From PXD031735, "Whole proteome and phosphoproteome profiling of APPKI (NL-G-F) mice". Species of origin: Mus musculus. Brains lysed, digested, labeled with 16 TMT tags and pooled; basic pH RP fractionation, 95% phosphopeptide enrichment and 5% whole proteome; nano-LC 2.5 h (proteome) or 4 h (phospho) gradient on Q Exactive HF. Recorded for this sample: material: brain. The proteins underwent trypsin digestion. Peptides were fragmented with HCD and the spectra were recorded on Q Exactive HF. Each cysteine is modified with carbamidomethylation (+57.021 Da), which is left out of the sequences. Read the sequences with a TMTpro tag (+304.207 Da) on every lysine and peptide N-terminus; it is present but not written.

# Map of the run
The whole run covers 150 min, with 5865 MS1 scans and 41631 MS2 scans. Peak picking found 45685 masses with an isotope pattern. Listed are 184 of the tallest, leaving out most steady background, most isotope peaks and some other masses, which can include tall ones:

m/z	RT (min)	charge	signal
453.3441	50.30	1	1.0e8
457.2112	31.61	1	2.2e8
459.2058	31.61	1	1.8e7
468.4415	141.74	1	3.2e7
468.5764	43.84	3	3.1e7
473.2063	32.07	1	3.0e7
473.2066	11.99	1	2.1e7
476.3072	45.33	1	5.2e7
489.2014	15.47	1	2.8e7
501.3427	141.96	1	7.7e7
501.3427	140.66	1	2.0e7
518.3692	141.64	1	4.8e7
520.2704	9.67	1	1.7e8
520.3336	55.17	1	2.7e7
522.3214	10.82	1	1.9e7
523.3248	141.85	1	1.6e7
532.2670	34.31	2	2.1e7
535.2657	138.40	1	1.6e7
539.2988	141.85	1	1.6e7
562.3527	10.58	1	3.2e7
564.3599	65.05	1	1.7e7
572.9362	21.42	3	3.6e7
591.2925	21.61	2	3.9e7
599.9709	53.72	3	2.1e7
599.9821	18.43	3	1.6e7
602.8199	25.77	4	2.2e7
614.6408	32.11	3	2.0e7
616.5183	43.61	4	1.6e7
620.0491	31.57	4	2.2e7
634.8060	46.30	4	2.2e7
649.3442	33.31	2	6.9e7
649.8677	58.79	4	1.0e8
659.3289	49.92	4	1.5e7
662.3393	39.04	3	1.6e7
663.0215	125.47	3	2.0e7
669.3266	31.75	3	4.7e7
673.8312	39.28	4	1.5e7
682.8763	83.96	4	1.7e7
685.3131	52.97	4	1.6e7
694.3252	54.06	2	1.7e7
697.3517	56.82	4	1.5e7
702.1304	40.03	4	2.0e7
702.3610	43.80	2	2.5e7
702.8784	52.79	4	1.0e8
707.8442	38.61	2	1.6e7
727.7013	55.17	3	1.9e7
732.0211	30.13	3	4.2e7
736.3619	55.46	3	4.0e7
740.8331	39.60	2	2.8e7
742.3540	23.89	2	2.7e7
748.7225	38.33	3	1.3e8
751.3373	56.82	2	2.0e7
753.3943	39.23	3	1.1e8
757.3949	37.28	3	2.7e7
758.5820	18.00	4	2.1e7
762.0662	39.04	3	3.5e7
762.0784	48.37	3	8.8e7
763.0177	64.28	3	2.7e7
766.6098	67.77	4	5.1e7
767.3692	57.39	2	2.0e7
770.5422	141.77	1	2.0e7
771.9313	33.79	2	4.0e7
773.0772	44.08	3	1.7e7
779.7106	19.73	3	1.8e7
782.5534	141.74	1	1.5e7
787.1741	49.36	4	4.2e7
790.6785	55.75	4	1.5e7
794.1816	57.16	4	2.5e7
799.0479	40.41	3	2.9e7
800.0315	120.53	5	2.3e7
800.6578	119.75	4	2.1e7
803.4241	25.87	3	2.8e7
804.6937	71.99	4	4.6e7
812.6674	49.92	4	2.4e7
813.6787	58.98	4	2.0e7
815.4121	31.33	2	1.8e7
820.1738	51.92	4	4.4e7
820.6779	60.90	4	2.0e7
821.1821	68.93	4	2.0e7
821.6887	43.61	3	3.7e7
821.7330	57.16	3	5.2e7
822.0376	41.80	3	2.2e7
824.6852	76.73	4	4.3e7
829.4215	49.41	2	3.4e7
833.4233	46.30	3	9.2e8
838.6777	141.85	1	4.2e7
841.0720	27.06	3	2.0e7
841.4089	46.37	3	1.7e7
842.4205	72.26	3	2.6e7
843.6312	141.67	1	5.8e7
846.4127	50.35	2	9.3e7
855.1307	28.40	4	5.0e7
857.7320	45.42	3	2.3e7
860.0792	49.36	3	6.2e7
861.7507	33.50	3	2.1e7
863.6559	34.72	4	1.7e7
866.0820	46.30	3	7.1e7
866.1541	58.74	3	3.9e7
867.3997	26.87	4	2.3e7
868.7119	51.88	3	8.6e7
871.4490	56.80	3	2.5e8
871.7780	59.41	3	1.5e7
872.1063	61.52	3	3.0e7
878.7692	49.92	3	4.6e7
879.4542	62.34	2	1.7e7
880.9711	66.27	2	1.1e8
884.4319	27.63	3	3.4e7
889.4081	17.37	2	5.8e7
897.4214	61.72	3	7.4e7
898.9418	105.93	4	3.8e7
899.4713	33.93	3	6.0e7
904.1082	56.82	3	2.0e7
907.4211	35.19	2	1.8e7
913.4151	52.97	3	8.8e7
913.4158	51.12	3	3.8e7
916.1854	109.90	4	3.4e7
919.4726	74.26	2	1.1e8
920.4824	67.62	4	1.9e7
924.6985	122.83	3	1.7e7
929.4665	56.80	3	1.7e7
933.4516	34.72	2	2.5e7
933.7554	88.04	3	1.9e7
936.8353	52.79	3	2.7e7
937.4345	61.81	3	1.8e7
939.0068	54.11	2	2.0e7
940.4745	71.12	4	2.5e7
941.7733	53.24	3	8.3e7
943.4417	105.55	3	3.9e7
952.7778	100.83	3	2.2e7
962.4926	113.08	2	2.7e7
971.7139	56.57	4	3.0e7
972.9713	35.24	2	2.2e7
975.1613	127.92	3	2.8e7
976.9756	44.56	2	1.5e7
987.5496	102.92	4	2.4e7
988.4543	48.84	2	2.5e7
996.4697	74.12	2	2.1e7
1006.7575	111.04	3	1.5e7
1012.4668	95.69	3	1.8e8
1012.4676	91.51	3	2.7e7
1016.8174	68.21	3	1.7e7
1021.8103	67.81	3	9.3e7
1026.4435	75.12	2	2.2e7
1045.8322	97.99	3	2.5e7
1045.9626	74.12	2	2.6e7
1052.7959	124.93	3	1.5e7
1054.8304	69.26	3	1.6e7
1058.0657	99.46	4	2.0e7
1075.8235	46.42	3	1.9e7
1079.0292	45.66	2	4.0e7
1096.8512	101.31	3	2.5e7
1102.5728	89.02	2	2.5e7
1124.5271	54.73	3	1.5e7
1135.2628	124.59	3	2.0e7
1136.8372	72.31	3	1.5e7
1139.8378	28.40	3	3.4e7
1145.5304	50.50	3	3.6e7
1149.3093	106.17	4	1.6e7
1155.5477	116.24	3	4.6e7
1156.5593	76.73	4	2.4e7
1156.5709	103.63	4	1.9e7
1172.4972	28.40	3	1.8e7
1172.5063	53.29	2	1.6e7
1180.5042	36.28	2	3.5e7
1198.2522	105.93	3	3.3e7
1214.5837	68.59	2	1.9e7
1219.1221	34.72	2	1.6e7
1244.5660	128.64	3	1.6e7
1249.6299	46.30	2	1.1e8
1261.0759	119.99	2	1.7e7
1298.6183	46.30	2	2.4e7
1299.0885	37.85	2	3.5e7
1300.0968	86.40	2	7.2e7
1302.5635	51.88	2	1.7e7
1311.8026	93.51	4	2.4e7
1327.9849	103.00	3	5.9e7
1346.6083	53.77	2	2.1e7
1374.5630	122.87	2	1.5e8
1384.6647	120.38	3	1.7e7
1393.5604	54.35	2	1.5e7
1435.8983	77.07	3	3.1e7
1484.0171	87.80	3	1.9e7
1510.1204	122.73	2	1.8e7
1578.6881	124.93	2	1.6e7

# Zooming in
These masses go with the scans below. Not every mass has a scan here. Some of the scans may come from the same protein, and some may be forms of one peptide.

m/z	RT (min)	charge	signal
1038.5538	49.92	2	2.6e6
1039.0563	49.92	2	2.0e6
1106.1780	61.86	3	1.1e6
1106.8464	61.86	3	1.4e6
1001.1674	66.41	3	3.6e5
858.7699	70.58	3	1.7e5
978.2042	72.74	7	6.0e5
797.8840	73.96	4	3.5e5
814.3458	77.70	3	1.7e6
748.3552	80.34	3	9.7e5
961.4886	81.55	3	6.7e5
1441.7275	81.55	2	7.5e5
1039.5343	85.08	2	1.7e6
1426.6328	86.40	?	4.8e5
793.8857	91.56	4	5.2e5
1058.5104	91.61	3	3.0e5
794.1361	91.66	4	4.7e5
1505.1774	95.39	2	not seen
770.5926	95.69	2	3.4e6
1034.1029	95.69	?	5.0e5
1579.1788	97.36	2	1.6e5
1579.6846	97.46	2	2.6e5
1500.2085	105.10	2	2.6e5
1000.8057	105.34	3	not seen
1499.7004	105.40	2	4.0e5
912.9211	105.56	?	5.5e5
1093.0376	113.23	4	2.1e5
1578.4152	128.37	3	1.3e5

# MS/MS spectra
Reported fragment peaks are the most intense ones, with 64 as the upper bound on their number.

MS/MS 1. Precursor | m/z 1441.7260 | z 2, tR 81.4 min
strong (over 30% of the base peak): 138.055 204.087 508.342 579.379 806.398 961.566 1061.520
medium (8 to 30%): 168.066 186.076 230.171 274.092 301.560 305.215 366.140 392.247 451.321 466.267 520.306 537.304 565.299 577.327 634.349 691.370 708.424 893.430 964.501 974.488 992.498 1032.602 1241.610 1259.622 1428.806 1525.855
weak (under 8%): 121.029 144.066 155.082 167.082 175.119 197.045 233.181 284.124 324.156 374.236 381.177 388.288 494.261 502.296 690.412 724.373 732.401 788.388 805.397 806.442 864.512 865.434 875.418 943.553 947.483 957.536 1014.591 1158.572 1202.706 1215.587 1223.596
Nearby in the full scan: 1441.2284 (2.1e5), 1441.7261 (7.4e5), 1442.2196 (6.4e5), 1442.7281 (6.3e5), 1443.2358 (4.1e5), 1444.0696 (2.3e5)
Leading candidate: SQGGGDSVS(ph)PTPPEGLAPGVEAGK
ID confidence: very likely
Other contenders: SQGGGDSVSPT(ph)PPEGLAPGVEAGK [long shot]
Too few site-determining ions to place the modification firmly.
From: Active breakpoint cluster region-related protein (Abr, Q5SSL4)
Assigned peaks (best match):
* 155.082 = int PG
* 284.124 = int PEG
* 305.215 = cleaved tag
* 324.156 = int PPE
* 381.177 = int PPEG
* 392.247 = b1
* 451.321 = y1
* 494.261 = int PPEGL
* 502.296 = b2-H2O
* 508.342 = y2
* 520.306 = b2
* 565.299 = int PPEGLA
* 577.327 = b3
* 579.379 = y3
* 634.349 = b4
* 690.412 = y4-H2O
* 691.370 = b5
* 708.424 = y4
* 788.388 = b6-H2O
* 806.398 = b6
* 864.512 = y6
* 865.434 = a7
* 875.418 = b7-H2O
* 893.430 = b7
* 943.553 = y7-H2O
* 961.566 = y7
* 964.501 = a8
* 974.488 = b8-H2O
* 992.498 = b8
* 1014.591 = y8-H2O
* 1032.602 = y8
* 1061.520 = b9-H3PO4
* 1158.572 = b10-H3PO4
* 1202.706 = y10
* 1259.622 = b11-H3PO4
* 1428.806 = y12
* 1525.855 = y13

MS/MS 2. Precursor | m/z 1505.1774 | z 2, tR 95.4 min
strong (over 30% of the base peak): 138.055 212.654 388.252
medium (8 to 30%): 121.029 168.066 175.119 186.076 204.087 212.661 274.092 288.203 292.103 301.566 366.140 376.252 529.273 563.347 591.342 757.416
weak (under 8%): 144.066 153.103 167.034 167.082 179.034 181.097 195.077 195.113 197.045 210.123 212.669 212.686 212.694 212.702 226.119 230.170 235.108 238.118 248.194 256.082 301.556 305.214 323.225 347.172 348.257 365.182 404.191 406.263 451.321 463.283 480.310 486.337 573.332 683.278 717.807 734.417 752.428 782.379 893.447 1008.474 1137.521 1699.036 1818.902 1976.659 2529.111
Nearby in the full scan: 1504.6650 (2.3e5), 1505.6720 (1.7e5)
Leading candidate: no reliable match

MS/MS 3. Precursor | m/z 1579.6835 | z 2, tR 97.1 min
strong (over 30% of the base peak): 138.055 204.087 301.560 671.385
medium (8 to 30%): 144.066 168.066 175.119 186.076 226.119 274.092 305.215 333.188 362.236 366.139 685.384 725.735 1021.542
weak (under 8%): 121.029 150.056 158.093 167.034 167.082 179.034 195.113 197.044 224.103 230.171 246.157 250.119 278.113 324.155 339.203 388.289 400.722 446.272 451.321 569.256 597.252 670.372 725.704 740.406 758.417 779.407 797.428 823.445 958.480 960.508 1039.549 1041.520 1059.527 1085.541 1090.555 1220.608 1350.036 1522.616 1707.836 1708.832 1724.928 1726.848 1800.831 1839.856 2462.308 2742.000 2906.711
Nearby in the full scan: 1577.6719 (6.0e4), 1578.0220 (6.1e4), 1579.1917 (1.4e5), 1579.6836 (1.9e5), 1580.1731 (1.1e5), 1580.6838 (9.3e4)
Leading candidate: GPPEGSETMPYIDES(ph)PTM(ox)S(ph)PQLSAR isolated at M+1
ID confidence: toss-up
Other contenders: GPPEGSETMPYIDES(ph)PT(ph)M(ox)SPQLSAR isolated at M+1 [long shot]; GPPEGSETMPY(ph)IDESPTM(ox)S(ph)PQLSAR isolated at M+1 [long shot]; GPPEGSETMPY(ph)IDES(ph)PTM(ox)SPQLSAR isolated at M+1 [long shot]
Too few site-determining ions to place the modification firmly.
From: Active breakpoint cluster region-related protein (Abr, Q5SSL4)
Assigned peaks (best match):
* 158.093 = y1-NH3
* 175.119 = y1
* 246.157 = y2
* 305.215 = cleaved tag
* 324.155 = int PPE
* 333.188 = y3
* 339.203 = int PQL
* 362.236 = b1
* 446.272 = y4
* 597.252 = int PPEGSE
* 671.385 = y6
* 685.384 = b4
* 740.406 = y7-H3PO4
* 958.480 = b7
* 1041.520 = b8-H2O
* 1059.527 = b8
* 1085.541 = y10-H3PO4
* 1350.036 = y23^2+

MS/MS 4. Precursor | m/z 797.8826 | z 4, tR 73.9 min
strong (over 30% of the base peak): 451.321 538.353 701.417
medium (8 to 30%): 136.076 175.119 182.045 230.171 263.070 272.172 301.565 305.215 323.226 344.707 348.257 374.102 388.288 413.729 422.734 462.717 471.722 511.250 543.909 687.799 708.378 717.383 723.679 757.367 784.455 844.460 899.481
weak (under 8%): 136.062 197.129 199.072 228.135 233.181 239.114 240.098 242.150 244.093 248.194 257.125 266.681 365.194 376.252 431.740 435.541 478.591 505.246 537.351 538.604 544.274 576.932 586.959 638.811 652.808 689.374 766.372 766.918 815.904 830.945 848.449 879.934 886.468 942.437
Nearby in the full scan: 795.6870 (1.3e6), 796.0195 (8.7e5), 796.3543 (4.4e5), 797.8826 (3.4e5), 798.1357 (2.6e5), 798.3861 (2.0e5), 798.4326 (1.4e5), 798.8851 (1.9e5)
Leading candidate: ARSS(ph)SS(ph)PQHLNVQQLQDM(ox)YSK
ID confidence: toss-up
Other contenders: ARS(ph)SSS(ph)PQHLNVQQLQDM(ox)YSK [long shot]; ARSS(ph)S(ph)SPQHLNVQQLQDM(ox)YSK [long shot]; ARS(ph)SS(ph)SPQHLNVQQLQDM(ox)YSK [long shot]
Too few site-determining ions to place the modification firmly.
From: Potassium voltage-gated channel subfamily B member 1 (Kcnb1, Q03717)
Assigned peaks (best match):
* 136.076 = imm Y
* 228.135 = int LN
* 242.150 = int QL
* 244.093 = int QD
* 257.125 = int QQ
* 263.070 = int DM(ox)
* 266.681 = b2^2+
* 305.215 = cleaved tag
* 344.707 = b4-H3PO4^2+
* 348.257 = a1
* 365.194 = int HLN
* 376.252 = b1
* 451.321 = y1
* 471.722 = b6-H3PO4^2+
* 538.353 = y2
* 543.909 = b11^3+
* 576.932 = b12^3+
* 652.808 = b9-H3PO4^2+
* 689.374 = int PQHLNV
* 701.417 = y3
* 766.372 = b11-H3PO4^2+
* 784.455 = y4-CH4SO
* 815.904 = b12-H3PO4^2+
* 848.449 = y4
* 879.934 = b13-H3PO4^2+
* 899.481 = y5-CH4SO
* 942.437 = b6-H3PO4

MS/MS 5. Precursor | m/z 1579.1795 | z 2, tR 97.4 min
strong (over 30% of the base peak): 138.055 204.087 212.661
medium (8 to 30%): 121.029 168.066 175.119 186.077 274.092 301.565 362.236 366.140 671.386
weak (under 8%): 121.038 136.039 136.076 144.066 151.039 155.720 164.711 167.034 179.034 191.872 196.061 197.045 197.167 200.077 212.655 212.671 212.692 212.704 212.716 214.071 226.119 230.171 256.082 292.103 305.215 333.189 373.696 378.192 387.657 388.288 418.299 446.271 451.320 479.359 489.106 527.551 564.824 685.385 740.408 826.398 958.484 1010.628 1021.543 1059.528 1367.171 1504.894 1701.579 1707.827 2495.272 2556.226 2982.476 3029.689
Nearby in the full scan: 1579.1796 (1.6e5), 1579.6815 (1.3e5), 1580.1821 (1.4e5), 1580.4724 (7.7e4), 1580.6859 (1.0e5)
Leading candidate: GPPEGSETM(ox)PYIDES(ph)PTMS(ph)PQLSAR
ID confidence: likely
Other contenders: GPPEGSETM(ox)PY(ph)IDESPTMS(ph)PQLSAR [long shot]; GPPEGSETM(ox)PYIDESPT(ph)MS(ph)PQLSAR [long shot]
Too few site-determining ions to place the modification firmly.
From: Active breakpoint cluster region-related protein (Abr, Q5SSL4)
Assigned peaks (best match):
* 136.076 = imm Y
* 175.119 = y1
* 305.215 = cleaved tag
* 333.189 = y3
* 362.236 = b1
* 446.271 = y4
* 671.386 = y6
* 685.385 = b4
* 740.408 = y7-H3PO4
* 958.484 = b7
* 1059.528 = b8

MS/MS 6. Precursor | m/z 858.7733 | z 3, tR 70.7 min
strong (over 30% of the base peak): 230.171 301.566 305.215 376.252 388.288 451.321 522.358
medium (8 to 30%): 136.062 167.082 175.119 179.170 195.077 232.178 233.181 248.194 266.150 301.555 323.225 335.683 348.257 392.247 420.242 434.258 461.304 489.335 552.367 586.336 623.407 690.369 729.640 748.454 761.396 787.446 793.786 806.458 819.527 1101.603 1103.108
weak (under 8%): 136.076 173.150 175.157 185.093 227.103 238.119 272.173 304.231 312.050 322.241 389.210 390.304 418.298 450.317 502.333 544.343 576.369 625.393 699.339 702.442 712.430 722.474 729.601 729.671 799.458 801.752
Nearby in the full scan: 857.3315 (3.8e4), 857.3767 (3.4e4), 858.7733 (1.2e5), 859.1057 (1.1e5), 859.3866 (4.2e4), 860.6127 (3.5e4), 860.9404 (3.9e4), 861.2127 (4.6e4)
Leading candidate: ALSETS(ph)S(ph)SKSFETK
ID confidence: long shot
Other contenders: ALSETS(ph)SSKS(ph)FETK [long shot]; ALSETS(ph)SS(ph)KSFETK [long shot]; ALSETSS(ph)SKS(ph)FETK [long shot]
Too few site-determining ions to place the modification firmly.
From: Potassium voltage-gated channel subfamily B member 1 (Kcnb1, Q03717), if the peptide is right
Assigned peaks (best match):
* 305.215 = cleaved tag
* 348.257 = a1
* 376.252 = b1
* 451.321 = y1
* 489.335 = b2
* 552.367 = y2
* 576.369 = b3
* 806.458 = b5

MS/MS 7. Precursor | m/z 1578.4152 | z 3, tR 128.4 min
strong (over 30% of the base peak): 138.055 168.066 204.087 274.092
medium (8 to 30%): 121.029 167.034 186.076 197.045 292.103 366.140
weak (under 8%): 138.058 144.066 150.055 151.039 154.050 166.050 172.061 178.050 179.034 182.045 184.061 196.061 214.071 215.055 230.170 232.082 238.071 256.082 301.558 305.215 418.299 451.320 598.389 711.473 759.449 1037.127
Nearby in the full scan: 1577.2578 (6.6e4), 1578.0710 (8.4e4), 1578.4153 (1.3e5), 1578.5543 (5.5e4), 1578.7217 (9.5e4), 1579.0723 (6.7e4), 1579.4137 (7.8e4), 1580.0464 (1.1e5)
Leading candidate: LGVTNASLVLFK carrying about 2862 Da of N-glycan of unsettled composition, taking the precursor as the M+1 isotope peak
ID confidence: very likely
Other contenders: nothing close
From: Limbic system-associated membrane protein (Lsamp, F6SB80)
Assigned peaks:
* 138.055 = oxonium HexNAc fragment
* 144.066 = oxonium HexNAc fragment
* 168.066 = oxonium HexNAc-2H2O
* 186.076 = oxonium HexNAc-H2O
* 204.087 = oxonium HexNAc
* 274.092 = oxonium NeuAc-H2O
* 292.103 = oxonium NeuAc
* 305.215 = cleaved tag
* 366.140 = oxonium HexHexNAc
* 418.299 = b1
* 451.320 = y1
* 598.389 = y2
* 711.473 = y3
* 759.449 = Y2^3+
* 1037.127 = Y1^2+

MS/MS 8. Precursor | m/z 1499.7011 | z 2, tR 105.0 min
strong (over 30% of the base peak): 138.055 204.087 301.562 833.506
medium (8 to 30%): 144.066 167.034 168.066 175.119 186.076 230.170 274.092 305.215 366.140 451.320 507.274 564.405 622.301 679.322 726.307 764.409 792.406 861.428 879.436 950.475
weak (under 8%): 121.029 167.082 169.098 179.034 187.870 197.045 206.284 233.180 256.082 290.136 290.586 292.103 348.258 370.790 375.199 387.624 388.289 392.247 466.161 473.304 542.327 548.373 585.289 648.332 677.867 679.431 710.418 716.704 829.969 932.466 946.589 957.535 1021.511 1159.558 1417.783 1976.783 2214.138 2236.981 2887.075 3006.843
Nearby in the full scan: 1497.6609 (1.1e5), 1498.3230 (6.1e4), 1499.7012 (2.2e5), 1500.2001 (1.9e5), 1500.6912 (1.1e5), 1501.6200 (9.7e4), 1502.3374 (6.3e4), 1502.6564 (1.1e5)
Leading candidate: SDDGLSAAS(ph)S(ph)PEPGTSELPGDLK
ID confidence: very likely
Other contenders: nothing close
From: B-cell lymphoma/leukemia 11B (Bcl11b, Q99PV8)
Assigned peaks:
* 305.215 = cleaved tag
* 392.247 = b1
* 451.320 = y1
* 507.274 = b2
* 564.405 = y2
* 585.289 = int PGTSEL
* 622.301 = b3
* 679.322 = b4
* 679.431 = y3
* 764.409 = a5
* 792.406 = b5
* 833.506 = y5
* 861.428 = b6-H2O
* 879.436 = b6
* 932.466 = b7-H2O
* 946.589 = y6
* 950.475 = b7
* 1021.511 = b8
* 1417.783 = y11

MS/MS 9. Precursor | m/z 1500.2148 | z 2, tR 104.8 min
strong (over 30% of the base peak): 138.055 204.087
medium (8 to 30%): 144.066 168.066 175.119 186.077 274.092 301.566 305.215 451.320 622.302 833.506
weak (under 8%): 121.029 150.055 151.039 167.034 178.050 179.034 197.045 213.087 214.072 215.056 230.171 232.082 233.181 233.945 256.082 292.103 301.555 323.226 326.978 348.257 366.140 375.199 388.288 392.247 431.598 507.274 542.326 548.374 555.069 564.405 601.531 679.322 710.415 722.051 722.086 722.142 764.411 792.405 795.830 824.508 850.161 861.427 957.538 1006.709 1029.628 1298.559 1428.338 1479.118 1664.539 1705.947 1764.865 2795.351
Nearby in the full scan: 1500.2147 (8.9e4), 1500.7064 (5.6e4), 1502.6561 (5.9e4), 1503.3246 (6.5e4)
Leading candidate: SDDGLSAASS(ph)PEPGTS(ph)ELPGDLK isolated at M+1
ID confidence: long shot
Other contenders: SDDGLS(ph)AASSPEPGTS(ph)ELPGDLK isolated at M+1 [long shot]; SDDGLSAASS(ph)PEPGT(ph)SELPGDLK isolated at M+1 [long shot]; SDDGLS(ph)AASS(ph)PEPGTSELPGDLK isolated at M+1 [long shot]
Too few site-determining ions to place the modification firmly.
From: B-cell lymphoma/leukemia 11B (Bcl11b, Q99PV8), if the peptide is right
Assigned peaks (best match):
* 305.215 = cleaved tag
* 392.247 = b1
* 451.320 = y1
* 507.274 = b2
* 564.405 = y2
* 622.302 = b3
* 679.322 = b4
* 764.411 = a5
* 792.405 = b5
* 833.506 = y5
* 861.427 = b6-H2O

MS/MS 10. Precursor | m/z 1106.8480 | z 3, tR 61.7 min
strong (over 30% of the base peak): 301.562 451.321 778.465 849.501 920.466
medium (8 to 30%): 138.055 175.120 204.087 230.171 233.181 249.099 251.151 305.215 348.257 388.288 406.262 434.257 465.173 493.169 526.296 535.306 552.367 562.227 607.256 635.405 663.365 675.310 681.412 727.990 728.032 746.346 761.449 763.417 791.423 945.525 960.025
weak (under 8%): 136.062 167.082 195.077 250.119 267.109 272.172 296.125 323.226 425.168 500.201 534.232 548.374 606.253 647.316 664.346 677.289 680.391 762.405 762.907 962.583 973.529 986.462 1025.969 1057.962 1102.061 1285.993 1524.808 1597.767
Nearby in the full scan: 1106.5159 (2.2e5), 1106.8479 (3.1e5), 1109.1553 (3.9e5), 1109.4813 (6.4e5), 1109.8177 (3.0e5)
Leading candidate: ETQQEPGEES(ph)PVPS(ph)EEHLAPETK isolated at M+2
ID confidence: near certain
Other contenders: nothing close
From: Transforming acidic coiled-coil-containing protein 2 (Tacc2, Q9JJG0)
Assigned peaks:
* 305.215 = cleaved tag
* 406.262 = a1
* 434.257 = b1
* 451.321 = y1
* 493.169 = int ES(ph)PV
* 535.306 = b2
* 552.367 = y2
* 663.365 = b3
* 681.412 = y3
* 762.405 = y11-H3PO4^2+
* 762.907 = y11-H3PO4^2+ isotope
* 778.465 = y4
* 791.423 = b4
* 849.501 = y5
* 920.466 = b5
* 962.583 = y6
* 1597.767 = b12-H3PO4

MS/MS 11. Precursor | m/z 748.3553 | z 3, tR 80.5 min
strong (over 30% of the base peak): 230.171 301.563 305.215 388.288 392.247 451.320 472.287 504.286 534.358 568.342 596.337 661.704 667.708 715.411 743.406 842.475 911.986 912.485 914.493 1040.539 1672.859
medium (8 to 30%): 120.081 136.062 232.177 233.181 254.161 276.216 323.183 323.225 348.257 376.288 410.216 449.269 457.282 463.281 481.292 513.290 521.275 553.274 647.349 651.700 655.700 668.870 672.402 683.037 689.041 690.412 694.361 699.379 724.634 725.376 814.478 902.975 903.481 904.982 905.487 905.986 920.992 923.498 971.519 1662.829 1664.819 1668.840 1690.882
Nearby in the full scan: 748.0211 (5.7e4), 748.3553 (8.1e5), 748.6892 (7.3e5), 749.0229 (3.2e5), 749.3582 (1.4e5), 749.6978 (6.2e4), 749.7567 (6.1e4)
Leading candidate: SGFFVES(ph)PRS(ph)SM(ox)K
ID confidence: toss-up
Other contenders: SGFFVES(ph)PRSS(ph)M(ox)K [long shot]
Too few site-determining ions to place the modification firmly.
From: Potassium voltage-gated channel subfamily B member 1 (Kcnb1, Q03717)
Assigned peaks (best match):
* 120.081 = imm F
* 305.215 = cleaved tag
* 392.247 = b1
* 449.269 = b2
* 451.320 = y1
* 504.286 = y6-H3PO4^2+
* 521.275 = y6-CH4SO^2+
* 534.358 = y2-CH4SO
* 553.274 = y6^2+
* 568.342 = a3
* 596.337 = b3
* 647.349 = b9-H3PO4^2+
* 715.411 = a4
* 743.406 = b4
* 814.478 = a5
* 842.475 = b5
* 971.519 = b6
* 1040.539 = b7-H3PO4

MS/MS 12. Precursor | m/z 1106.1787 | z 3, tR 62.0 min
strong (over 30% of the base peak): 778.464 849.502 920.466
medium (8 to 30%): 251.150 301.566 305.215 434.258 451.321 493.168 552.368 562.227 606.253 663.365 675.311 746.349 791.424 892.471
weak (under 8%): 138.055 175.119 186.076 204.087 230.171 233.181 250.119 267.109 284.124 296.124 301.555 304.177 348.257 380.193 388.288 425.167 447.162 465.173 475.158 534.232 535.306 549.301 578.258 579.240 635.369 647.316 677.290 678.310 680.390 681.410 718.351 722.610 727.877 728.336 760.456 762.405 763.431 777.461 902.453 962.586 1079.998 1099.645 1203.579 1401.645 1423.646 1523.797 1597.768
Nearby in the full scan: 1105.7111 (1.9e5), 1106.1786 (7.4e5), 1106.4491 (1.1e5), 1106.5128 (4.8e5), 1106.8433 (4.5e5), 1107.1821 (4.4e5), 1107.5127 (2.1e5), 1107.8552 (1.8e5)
Leading candidate: ETQQEPGEES(ph)PVPS(ph)EEHLAPETK
ID confidence: near certain
Other contenders: nothing close
From: Transforming acidic coiled-coil-containing protein 2 (Tacc2, Q9JJG0)
Assigned peaks:
* 251.150 = int HL
* 267.109 = int EH
* 284.124 = int EPG
* 305.215 = cleaved tag
* 380.193 = int EHL
* 434.258 = b1
* 451.321 = y1
* 493.168 = int ES(ph)PV
* 535.306 = b2
* 552.368 = y2
* 635.369 = a3
* 663.365 = b3
* 681.410 = y3
* 760.456 = y4-H2O
* 762.405 = y11-H3PO4^2+
* 763.431 = a4
* 778.464 = y4
* 791.424 = b4
* 849.502 = y5
* 892.471 = a5
* 902.453 = b5-H2O
* 920.466 = b5
* 962.586 = y6
* 1099.645 = y7
* 1203.579 = b8
* 1401.645 = b10-H3PO4
* 1523.797 = y11-H3PO4
* 1597.768 = b12-H3PO4

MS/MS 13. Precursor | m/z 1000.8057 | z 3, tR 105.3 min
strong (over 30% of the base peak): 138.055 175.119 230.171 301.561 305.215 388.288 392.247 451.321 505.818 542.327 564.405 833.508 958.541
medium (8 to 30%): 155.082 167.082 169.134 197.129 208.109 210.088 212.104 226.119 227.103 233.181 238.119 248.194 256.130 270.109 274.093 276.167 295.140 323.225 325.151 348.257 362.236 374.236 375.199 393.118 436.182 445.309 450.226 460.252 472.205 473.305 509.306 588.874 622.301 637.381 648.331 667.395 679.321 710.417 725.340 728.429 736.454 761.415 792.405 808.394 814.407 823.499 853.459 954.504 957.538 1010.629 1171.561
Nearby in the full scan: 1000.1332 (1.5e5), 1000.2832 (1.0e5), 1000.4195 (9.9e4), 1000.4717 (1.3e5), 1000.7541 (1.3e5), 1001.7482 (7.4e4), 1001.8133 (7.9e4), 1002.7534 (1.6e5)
Leading candidate: SDDGLS(ph)AASS(ph)PEPGTSELPGDLK isolated at M+2
ID confidence: toss-up
Other contenders: SDDGLS(ph)AAS(ph)SPEPGTSELPGDLK isolated at M+2 [long shot]; SDDGLS(ph)AASSPEPGTS(ph)ELPGDLK isolated at M+2 [long shot]; SDDGLS(ph)AASSPEPGT(ph)SELPGDLK isolated at M+2 [long shot]
Too few site-determining ions to place the modification firmly.
From: B-cell lymphoma/leukemia 11B (Bcl11b, Q99PV8), if the peptide is right
Assigned peaks (best match):
* 238.119 = int PGT-H2O
* 256.130 = int PGT
* 270.109 = int PGD
* 305.215 = cleaved tag
* 392.247 = b1
* 451.321 = y1
* 472.205 = int PGTSE
* 564.405 = y2
* 622.301 = b3
* 679.321 = b4
* 736.454 = y4
* 792.405 = b5
* 833.508 = y5

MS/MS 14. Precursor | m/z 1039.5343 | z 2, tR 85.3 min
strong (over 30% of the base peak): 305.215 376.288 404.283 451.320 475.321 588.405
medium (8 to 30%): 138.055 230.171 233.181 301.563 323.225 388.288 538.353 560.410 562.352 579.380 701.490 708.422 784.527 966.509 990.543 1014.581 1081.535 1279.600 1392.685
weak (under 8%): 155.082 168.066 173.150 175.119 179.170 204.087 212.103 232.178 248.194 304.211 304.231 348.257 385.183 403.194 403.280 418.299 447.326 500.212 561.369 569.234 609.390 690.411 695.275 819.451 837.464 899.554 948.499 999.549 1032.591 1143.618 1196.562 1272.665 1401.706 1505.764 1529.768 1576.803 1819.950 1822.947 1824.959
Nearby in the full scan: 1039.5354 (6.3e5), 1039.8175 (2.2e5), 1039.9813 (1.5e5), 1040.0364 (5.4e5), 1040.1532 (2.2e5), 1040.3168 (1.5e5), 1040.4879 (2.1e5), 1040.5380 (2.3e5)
Leading candidate: VAILT(ph)DDEEEQK
ID confidence: near certain
Other contenders: nothing close
From: Major facilitator superfamily domain-containing protein 6 (Mfsd6, Q8CBH5)
Assigned peaks:
* 305.215 = cleaved tag
* 376.288 = a1
* 404.283 = b1
* 447.326 = a2
* 451.320 = y1
* 475.321 = b2
* 560.410 = a3
* 561.369 = y2-H2O
* 562.352 = y2-NH3
* 579.380 = y2
* 588.405 = b3
* 690.411 = y3-H2O
* 701.490 = b4
* 708.422 = y3
* 784.527 = b5-H3PO4
* 819.451 = y4-H2O
* 837.464 = y4
* 899.554 = b6-H3PO4
* 948.499 = y5-H2O
* 966.509 = y5
* 990.543 = prec-H3PO4^2+
* 1014.581 = b7-H3PO4
* 1081.535 = y6
* 1143.618 = b8-H3PO4
* 1196.562 = y7
* 1272.665 = b9-H3PO4
* 1279.600 = y8-H3PO4
* 1392.685 = y9-H3PO4
* 1401.706 = b10-H3PO4
* 1505.764 = y10-H3PO4
* 1529.768 = b11-H3PO4
* 1576.803 = y11-H3PO4

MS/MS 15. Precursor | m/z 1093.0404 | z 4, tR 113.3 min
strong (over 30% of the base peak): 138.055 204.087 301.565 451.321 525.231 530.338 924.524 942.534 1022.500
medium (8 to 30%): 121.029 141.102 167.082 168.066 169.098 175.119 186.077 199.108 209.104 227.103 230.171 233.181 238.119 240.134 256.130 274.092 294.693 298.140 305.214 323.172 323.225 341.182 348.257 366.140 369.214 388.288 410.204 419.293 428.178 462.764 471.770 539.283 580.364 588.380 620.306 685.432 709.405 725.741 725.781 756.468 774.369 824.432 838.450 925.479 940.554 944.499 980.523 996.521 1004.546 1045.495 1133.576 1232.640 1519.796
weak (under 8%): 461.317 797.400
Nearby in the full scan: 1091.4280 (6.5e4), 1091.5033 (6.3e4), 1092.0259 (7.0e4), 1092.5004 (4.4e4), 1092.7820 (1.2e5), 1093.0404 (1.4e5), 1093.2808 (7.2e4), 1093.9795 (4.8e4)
Leading candidate: RS(ph)PLSDPPSQDPT(ph)PAATPEAPSAISTVVHATDEEK isolated at M+2
ID confidence: toss-up
Other contenders: RS(ph)PLSDPPSQDPTPAAT(ph)PEAPSAISTVVHATDEEK isolated at M+2 [long shot]; RS(ph)PLSDPPS(ph)QDPTPAATPEAPSAISTVVHATDEEK isolated at M+2 [long shot]
Too few site-determining ions to place the modification firmly.
From: Transforming acidic coiled-coil-containing protein 2 (Tacc2, Q9JJG0)
Assigned peaks (best match):
* 238.119 = int APS-H2O
* 240.134 = int PAA
* 256.130 = int APS
* 298.140 = int PEA
* 305.214 = cleaved tag
* 341.182 = int PAAT
* 369.214 = int PSAI
* 410.204 = int PPSQ
* 428.178 = int PSQD
* 451.321 = y1
* 461.317 = b1
* 471.770 = b6-H3PO4^2+
* 525.231 = int PPSQD
* 530.338 = b2-H3PO4
* 580.364 = y2
* 709.405 = y3
* 824.432 = y4
* 838.450 = b4
* 925.479 = b5
* 942.534 = b6-H3PO4
* 944.499 = y15^2+
* 996.521 = y6
* 1022.500 = b6-H2O
* 1133.576 = y7
* 1232.640 = y8
* 1519.796 = y11

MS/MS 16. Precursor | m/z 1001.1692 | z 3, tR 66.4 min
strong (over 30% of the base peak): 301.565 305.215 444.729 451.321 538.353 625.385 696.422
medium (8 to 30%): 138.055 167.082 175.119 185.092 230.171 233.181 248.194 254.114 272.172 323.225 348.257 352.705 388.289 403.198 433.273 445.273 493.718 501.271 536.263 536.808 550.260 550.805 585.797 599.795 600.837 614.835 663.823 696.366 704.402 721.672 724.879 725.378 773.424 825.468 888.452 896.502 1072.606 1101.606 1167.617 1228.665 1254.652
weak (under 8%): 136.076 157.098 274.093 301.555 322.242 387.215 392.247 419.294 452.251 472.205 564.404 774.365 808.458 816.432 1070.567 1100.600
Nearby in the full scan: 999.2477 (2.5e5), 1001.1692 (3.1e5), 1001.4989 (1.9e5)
Leading candidate: RQDS(ph)DLVQYGVTSPSSAEASSK isolated at M+1
ID confidence: near certain
Other contenders: nothing close
From: Chromobox protein homolog 8 (Cbx8, Q9QXV1)
Assigned peaks:
* 136.076 = imm Y
* 157.098 = int GV
* 167.082 = int SP-H2O
* 185.092 = int SP
* 305.215 = cleaved tag
* 352.705 = b3^2+
* 387.215 = b4-H3PO4^2+
* 444.729 = b5-H3PO4^2+
* 451.321 = y1
* 472.205 = int PSSAE
* 493.718 = b5^2+
* 501.271 = b6-H3PO4^2+
* 538.353 = y2
* 550.260 = b6^2+
* 550.805 = b7-H3PO4^2+
* 599.795 = b7^2+
* 614.835 = b8-H3PO4^2+
* 625.385 = y3
* 663.823 = b8^2+
* 696.366 = b9-H3PO4^2+
* 696.422 = y4
* 704.402 = b3
* 724.879 = b10-H3PO4^2+
* 725.378 = b10-H3PO4^2+ isotope
* 773.424 = b4-H3PO4
* 825.468 = y5
* 888.452 = b5-H3PO4
* 896.502 = y6
* 1070.567 = y8
* 1100.600 = b7-H3PO4
* 1101.606 = b7-H3PO4 isotope
* 1167.617 = y9
* 1228.665 = b8-H3PO4
* 1254.652 = y10

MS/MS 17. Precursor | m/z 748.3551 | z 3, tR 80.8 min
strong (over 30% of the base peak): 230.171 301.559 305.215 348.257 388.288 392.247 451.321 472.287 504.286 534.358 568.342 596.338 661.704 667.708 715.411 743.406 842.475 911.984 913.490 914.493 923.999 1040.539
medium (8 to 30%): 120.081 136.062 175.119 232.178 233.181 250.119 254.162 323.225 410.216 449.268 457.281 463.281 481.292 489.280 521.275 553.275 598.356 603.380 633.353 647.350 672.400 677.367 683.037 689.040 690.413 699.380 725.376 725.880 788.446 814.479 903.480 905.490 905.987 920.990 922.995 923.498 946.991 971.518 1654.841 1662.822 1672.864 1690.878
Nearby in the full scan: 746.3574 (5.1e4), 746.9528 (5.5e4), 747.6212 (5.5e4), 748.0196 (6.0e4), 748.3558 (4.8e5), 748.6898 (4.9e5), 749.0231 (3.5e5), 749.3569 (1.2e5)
Leading candidate: SGFFVES(ph)PRSS(ph)M(ox)K
ID confidence: toss-up
Other contenders: SGFFVES(ph)PRS(ph)SM(ox)K [toss-up]
Too few site-determining ions to place the modification firmly.
From: Potassium voltage-gated channel subfamily B member 1 (Kcnb1, Q03717)
Assigned peaks (best match):
* 120.081 = imm F
* 305.215 = cleaved tag
* 392.247 = b1
* 449.268 = b2
* 451.321 = y1
* 504.286 = y6-H3PO4^2+
* 521.275 = y6-CH4SO^2+
* 534.358 = y2-CH4SO
* 553.275 = y6^2+
* 568.342 = a3
* 596.338 = b3
* 598.356 = y2
* 647.350 = b9-H3PO4^2+
* 715.411 = a4
* 743.406 = b4
* 814.479 = a5
* 842.475 = b5
* 971.518 = b6
* 1040.539 = b7-H3PO4

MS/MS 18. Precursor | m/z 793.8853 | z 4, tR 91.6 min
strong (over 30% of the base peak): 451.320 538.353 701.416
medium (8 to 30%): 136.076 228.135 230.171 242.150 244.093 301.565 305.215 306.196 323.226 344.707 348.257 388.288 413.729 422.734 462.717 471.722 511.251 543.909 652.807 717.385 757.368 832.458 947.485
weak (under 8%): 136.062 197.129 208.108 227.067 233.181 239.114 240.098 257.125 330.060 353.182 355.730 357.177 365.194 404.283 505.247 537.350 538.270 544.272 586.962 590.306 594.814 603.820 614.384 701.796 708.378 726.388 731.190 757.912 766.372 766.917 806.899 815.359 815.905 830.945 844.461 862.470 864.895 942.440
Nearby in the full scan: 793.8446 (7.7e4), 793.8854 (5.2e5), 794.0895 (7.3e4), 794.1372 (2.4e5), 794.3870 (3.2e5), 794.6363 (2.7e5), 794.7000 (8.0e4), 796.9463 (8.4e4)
Leading candidate: ARSS(ph)SS(ph)PQHLNVQQLQDMYSK
ID confidence: toss-up
Other contenders: ARS(ph)SSS(ph)PQHLNVQQLQDMYSK [long shot]; ARSS(ph)S(ph)SPQHLNVQQLQDMYSK [long shot]
Too few site-determining ions to place the modification firmly.
From: Potassium voltage-gated channel subfamily B member 1 (Kcnb1, Q03717)
Assigned peaks (best match):
* 136.076 = imm Y
* 228.135 = int LN
* 242.150 = int QL
* 244.093 = int QD
* 257.125 = int QQ
* 305.215 = cleaved tag
* 344.707 = b4-H3PO4^2+
* 348.257 = a1
* 357.177 = int LQD
* 365.194 = int HLN
* 451.320 = y1
* 471.722 = b6-H3PO4^2+
* 538.270 = y6^2+
* 538.353 = y2
* 543.909 = b11^3+
* 590.306 = int PQHLN
* 594.814 = y7^2+
* 652.807 = b9-H3PO4^2+
* 701.416 = y3
* 701.796 = b9^2+
* 766.372 = b11-H3PO4^2+
* 815.359 = b11^2+
* 815.905 = b12-H3PO4^2+
* 832.458 = y4
* 864.895 = b12^2+
* 942.440 = b6-H3PO4
* 947.485 = y5

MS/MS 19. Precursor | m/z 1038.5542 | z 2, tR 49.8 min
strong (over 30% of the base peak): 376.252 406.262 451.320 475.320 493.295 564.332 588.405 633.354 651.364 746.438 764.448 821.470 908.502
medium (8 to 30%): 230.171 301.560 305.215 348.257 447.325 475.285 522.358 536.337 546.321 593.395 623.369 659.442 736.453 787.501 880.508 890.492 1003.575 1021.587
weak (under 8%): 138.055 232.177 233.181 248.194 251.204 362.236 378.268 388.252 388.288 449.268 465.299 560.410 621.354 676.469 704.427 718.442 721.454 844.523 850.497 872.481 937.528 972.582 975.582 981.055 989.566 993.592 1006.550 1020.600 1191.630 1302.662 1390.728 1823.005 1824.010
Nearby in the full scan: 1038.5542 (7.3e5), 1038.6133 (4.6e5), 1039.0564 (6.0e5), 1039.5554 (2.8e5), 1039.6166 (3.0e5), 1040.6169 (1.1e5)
Leading candidate: AVLAQGQS(ph)SEQAAK
ID confidence: near certain
Other contenders: nothing close
From: Protein deacetylase HDAC6 (Hdac6, Q9Z2V5)
Assigned peaks:
* 305.215 = cleaved tag
* 348.257 = a1
* 376.252 = b1
* 447.325 = a2
* 451.320 = y1
* 475.320 = b2
* 522.358 = y2
* 560.410 = a3
* 588.405 = b3
* 593.395 = y3
* 659.442 = b4
* 704.427 = y4-NH3
* 721.454 = y4
* 787.501 = b5
* 844.523 = b6
* 850.497 = y5
* 937.528 = y6
* 972.582 = b7
* 989.566 = prec-H3PO4^2+
* 1006.550 = y7-H3PO4
* 1191.630 = y9-H3PO4
* 1390.728 = y11-H3PO4

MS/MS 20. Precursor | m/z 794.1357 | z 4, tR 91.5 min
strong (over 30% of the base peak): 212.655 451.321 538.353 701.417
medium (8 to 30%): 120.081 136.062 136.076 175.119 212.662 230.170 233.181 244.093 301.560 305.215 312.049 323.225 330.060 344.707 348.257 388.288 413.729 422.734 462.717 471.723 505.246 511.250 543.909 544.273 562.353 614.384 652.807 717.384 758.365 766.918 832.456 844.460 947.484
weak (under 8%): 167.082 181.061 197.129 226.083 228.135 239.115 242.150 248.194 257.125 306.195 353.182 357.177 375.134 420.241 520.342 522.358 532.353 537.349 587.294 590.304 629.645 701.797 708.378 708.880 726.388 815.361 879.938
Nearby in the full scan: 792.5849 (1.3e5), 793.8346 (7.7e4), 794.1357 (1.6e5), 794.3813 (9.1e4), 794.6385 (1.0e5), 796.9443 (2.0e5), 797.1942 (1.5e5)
Leading candidate: ARSS(ph)SS(ph)PQHLNVQQLQDMYSK isolated at M+1
ID confidence: toss-up
Other contenders: ARS(ph)SSS(ph)PQHLNVQQLQDMYSK isolated at M+1 [long shot]; ARSS(ph)S(ph)SPQHLNVQQLQDMYSK isolated at M+1 [long shot]
Too few site-determining ions to place the modification firmly.
From: Potassium voltage-gated channel subfamily B member 1 (Kcnb1, Q03717)
Assigned peaks (best match):
* 136.076 = imm Y
* 228.135 = int LN
* 242.150 = int QL
* 244.093 = int QD
* 257.125 = int QQ
* 305.215 = cleaved tag
* 344.707 = b4-H3PO4^2+
* 348.257 = a1
* 357.177 = int LQD
* 375.134 = int QDM
* 451.321 = y1
* 471.723 = b6-H3PO4^2+
* 520.342 = y2-H2O
* 532.353 = b2
* 538.353 = y2
* 543.909 = b11^3+
* 590.304 = int PQHLN
* 652.807 = b9-H3PO4^2+
* 701.417 = y3
* 701.797 = b9^2+
* 815.361 = b11^2+
* 832.456 = y4
* 879.938 = b13-H3PO4^2+
* 947.484 = y5

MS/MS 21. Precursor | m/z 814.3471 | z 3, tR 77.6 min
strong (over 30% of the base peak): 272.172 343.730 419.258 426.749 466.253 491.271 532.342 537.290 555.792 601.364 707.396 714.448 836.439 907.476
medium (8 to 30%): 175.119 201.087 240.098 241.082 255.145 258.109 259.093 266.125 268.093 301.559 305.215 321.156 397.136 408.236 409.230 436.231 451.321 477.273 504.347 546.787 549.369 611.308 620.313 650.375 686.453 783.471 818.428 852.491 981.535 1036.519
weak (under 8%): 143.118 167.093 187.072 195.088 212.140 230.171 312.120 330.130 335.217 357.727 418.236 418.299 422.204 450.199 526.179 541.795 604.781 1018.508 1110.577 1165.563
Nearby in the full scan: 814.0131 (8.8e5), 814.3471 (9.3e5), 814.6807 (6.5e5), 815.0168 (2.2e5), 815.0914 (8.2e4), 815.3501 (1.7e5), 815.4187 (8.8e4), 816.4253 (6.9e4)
Leading candidate: unidentified

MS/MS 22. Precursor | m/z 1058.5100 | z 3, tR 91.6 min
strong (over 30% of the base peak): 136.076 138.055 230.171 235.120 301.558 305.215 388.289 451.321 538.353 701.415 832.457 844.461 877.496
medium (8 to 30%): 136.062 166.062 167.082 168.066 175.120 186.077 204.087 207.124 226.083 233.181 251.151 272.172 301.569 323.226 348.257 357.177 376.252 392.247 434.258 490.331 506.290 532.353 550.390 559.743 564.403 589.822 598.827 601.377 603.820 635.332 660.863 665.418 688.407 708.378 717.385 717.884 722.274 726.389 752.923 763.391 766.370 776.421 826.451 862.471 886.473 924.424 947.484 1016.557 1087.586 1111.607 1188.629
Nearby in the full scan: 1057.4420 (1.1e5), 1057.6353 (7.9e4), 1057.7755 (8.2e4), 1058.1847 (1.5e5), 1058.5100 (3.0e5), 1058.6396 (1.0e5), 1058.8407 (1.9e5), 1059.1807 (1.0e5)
Leading candidate: ARS(ph)SSS(ph)PQHLNVQQLQDMYSK isolated at M+1
ID confidence: long shot
Other contenders: ARSSS(ph)S(ph)PQHLNVQQLQDMYSK isolated at M+1 [long shot]; ARSS(ph)SS(ph)PQHLNVQQLQDMYSK isolated at M+1 [long shot]; ARS(ph)SS(ph)SPQHLNVQQLQDMYSK isolated at M+1 [long shot]
Too few site-determining ions to place the modification firmly.
From: Potassium voltage-gated channel subfamily B member 1 (Kcnb1, Q03717)
Assigned peaks (best match):
* 136.076 = imm Y
* 305.215 = cleaved tag
* 348.257 = a1
* 357.177 = int LQD
* 376.252 = b1
* 451.321 = y1
* 532.353 = b2
* 538.353 = y2
* 601.377 = b3-H3PO4
* 688.407 = b4-H3PO4
* 701.415 = y3
* 766.370 = b11-H3PO4^2+
* 832.457 = y4
* 947.484 = y5
* 1188.629 = y7

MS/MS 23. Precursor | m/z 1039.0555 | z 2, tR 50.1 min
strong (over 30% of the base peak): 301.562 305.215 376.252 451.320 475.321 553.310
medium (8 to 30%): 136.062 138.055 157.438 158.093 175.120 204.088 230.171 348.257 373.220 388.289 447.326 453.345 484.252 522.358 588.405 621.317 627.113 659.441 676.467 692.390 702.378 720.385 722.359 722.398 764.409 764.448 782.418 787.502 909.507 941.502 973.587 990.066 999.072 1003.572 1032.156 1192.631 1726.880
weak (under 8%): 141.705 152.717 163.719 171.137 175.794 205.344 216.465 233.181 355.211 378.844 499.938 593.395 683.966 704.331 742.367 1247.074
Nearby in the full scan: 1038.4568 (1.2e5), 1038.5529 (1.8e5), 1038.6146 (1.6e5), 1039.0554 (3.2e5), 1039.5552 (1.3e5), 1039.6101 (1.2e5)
Leading candidate: AVLAQGQS(ph)SEQAAK isolated at M+1
ID confidence: toss-up
Other contenders: AVLAQGQSS(ph)EQAAK isolated at M+1 [toss-up]
Too few site-determining ions to place the modification firmly.
From: Protein deacetylase HDAC6 (Hdac6, Q9Z2V5)
Assigned peaks (best match):
* 305.215 = cleaved tag
* 348.257 = a1
* 376.252 = b1
* 447.326 = a2
* 451.320 = y1
* 475.321 = b2
* 522.358 = y2
* 588.405 = b3
* 593.395 = y3
* 659.441 = b4
* 787.502 = b5

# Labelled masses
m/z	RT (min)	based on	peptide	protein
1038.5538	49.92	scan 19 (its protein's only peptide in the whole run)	AVLAQGQS(ph)SEQAAK	Hdac6 (rests on one peptide)
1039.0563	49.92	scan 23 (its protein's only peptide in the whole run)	AVLAQGQS(ph)SEQAAK isolated at M+1 (site uncertain)	Hdac6 (rests on one peptide)
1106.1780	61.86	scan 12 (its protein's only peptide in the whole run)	ETQQEPGEES(ph)PVPS(ph)EEHLAPETK	Tacc2 (rests on one peptide)
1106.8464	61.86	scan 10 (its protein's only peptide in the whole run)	ETQQEPGEES(ph)PVPS(ph)EEHLAPETK isolated at M+2	Tacc2 (rests on one peptide)
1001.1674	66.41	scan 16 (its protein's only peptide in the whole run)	RQDS(ph)DLVQYGVTSPSSAEASSK isolated at M+1	Cbx8 (rests on one peptide)
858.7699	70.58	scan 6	ALSETS(ph)S(ph)SKSFETK (only a guess)	Kcnb1, if the peptide is right
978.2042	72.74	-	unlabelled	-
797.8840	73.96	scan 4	ARSS(ph)SS(ph)PQHLNVQQLQDM(ox)YSK (site uncertain)	Kcnb1
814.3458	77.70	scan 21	unlabelled	-
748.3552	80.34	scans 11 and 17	SGFFVES(ph)PRS(ph)SM(ox)K (site uncertain)	Kcnb1
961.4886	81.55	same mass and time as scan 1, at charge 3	SQGGGDSVS(ph)PTPPEGLAPGVEAGK (site uncertain)	Abr
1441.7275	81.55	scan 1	SQGGGDSVS(ph)PTPPEGLAPGVEAGK (site uncertain)	Abr
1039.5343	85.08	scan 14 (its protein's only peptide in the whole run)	VAILT(ph)DDEEEQK	Mfsd6 (rests on one peptide)
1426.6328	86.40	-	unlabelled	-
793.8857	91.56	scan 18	ARSS(ph)SS(ph)PQHLNVQQLQDMYSK (site uncertain)	Kcnb1
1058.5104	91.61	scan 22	ARS(ph)SSS(ph)PQHLNVQQLQDMYSK isolated at M+1 (site uncertain)	Kcnb1
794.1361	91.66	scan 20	ARSS(ph)SS(ph)PQHLNVQQLQDMYSK isolated at M+1 (site uncertain)	Kcnb1
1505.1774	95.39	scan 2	unlabelled	-
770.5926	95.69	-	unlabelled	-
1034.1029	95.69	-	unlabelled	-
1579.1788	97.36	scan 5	GPPEGSETM(ox)PYIDES(ph)PTMS(ph)PQLSAR (site uncertain)	Abr
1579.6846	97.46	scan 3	GPPEGSETMPYIDES(ph)PTM(ox)S(ph)PQLSAR isolated at M+1 (site uncertain)	Abr
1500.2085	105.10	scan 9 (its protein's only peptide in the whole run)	SDDGLSAASS(ph)PEPGTS(ph)ELPGDLK isolated at M+1 (only a guess)	Bcl11b, if the peptide is right (rests on one peptide)
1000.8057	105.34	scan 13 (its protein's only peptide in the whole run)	SDDGLS(ph)AASS(ph)PEPGTSELPGDLK isolated at M+2 (only a guess)	Bcl11b, if the peptide is right (rests on one peptide)
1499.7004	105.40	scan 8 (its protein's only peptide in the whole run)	SDDGLSAAS(ph)S(ph)PEPGTSELPGDLK	Bcl11b (rests on one peptide)
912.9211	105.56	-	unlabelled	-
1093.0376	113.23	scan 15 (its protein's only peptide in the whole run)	RS(ph)PLSDPPSQDPT(ph)PAATPEAPSAISTVVHATDEEK isolated at M+2 (site uncertain)	Tacc2 (rests on one peptide)
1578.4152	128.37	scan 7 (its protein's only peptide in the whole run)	LGVTNASLVLFK, glycosylated (about 2862 Da of glycan, composition uncertain), taking the precursor as the M+1 isotope peak	Lsamp (rests on one peptide)

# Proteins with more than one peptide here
- Scans 1, 3 and 5: 2 peptides of Active breakpoint cluster region-related protein (Abr, Q5SSL4). These scans cover residues 39-87 of its 859 residues.
- Scans 4, 11, 17, 18, 20 and 22: 2 peptides of Potassium voltage-gated channel subfamily B member 1 (Kcnb1, Q03717). These scans cover residues 515-535 and 649-661 of its 857 residues. Scan 6 may belong here too.
- Scans 10, 12 and 15: 2 peptides of Transforming acidic coiled-coil-containing protein 2 (Tacc2, Q9JJG0). These scans cover residues 345-367 and 641-675 of its 1149 residues.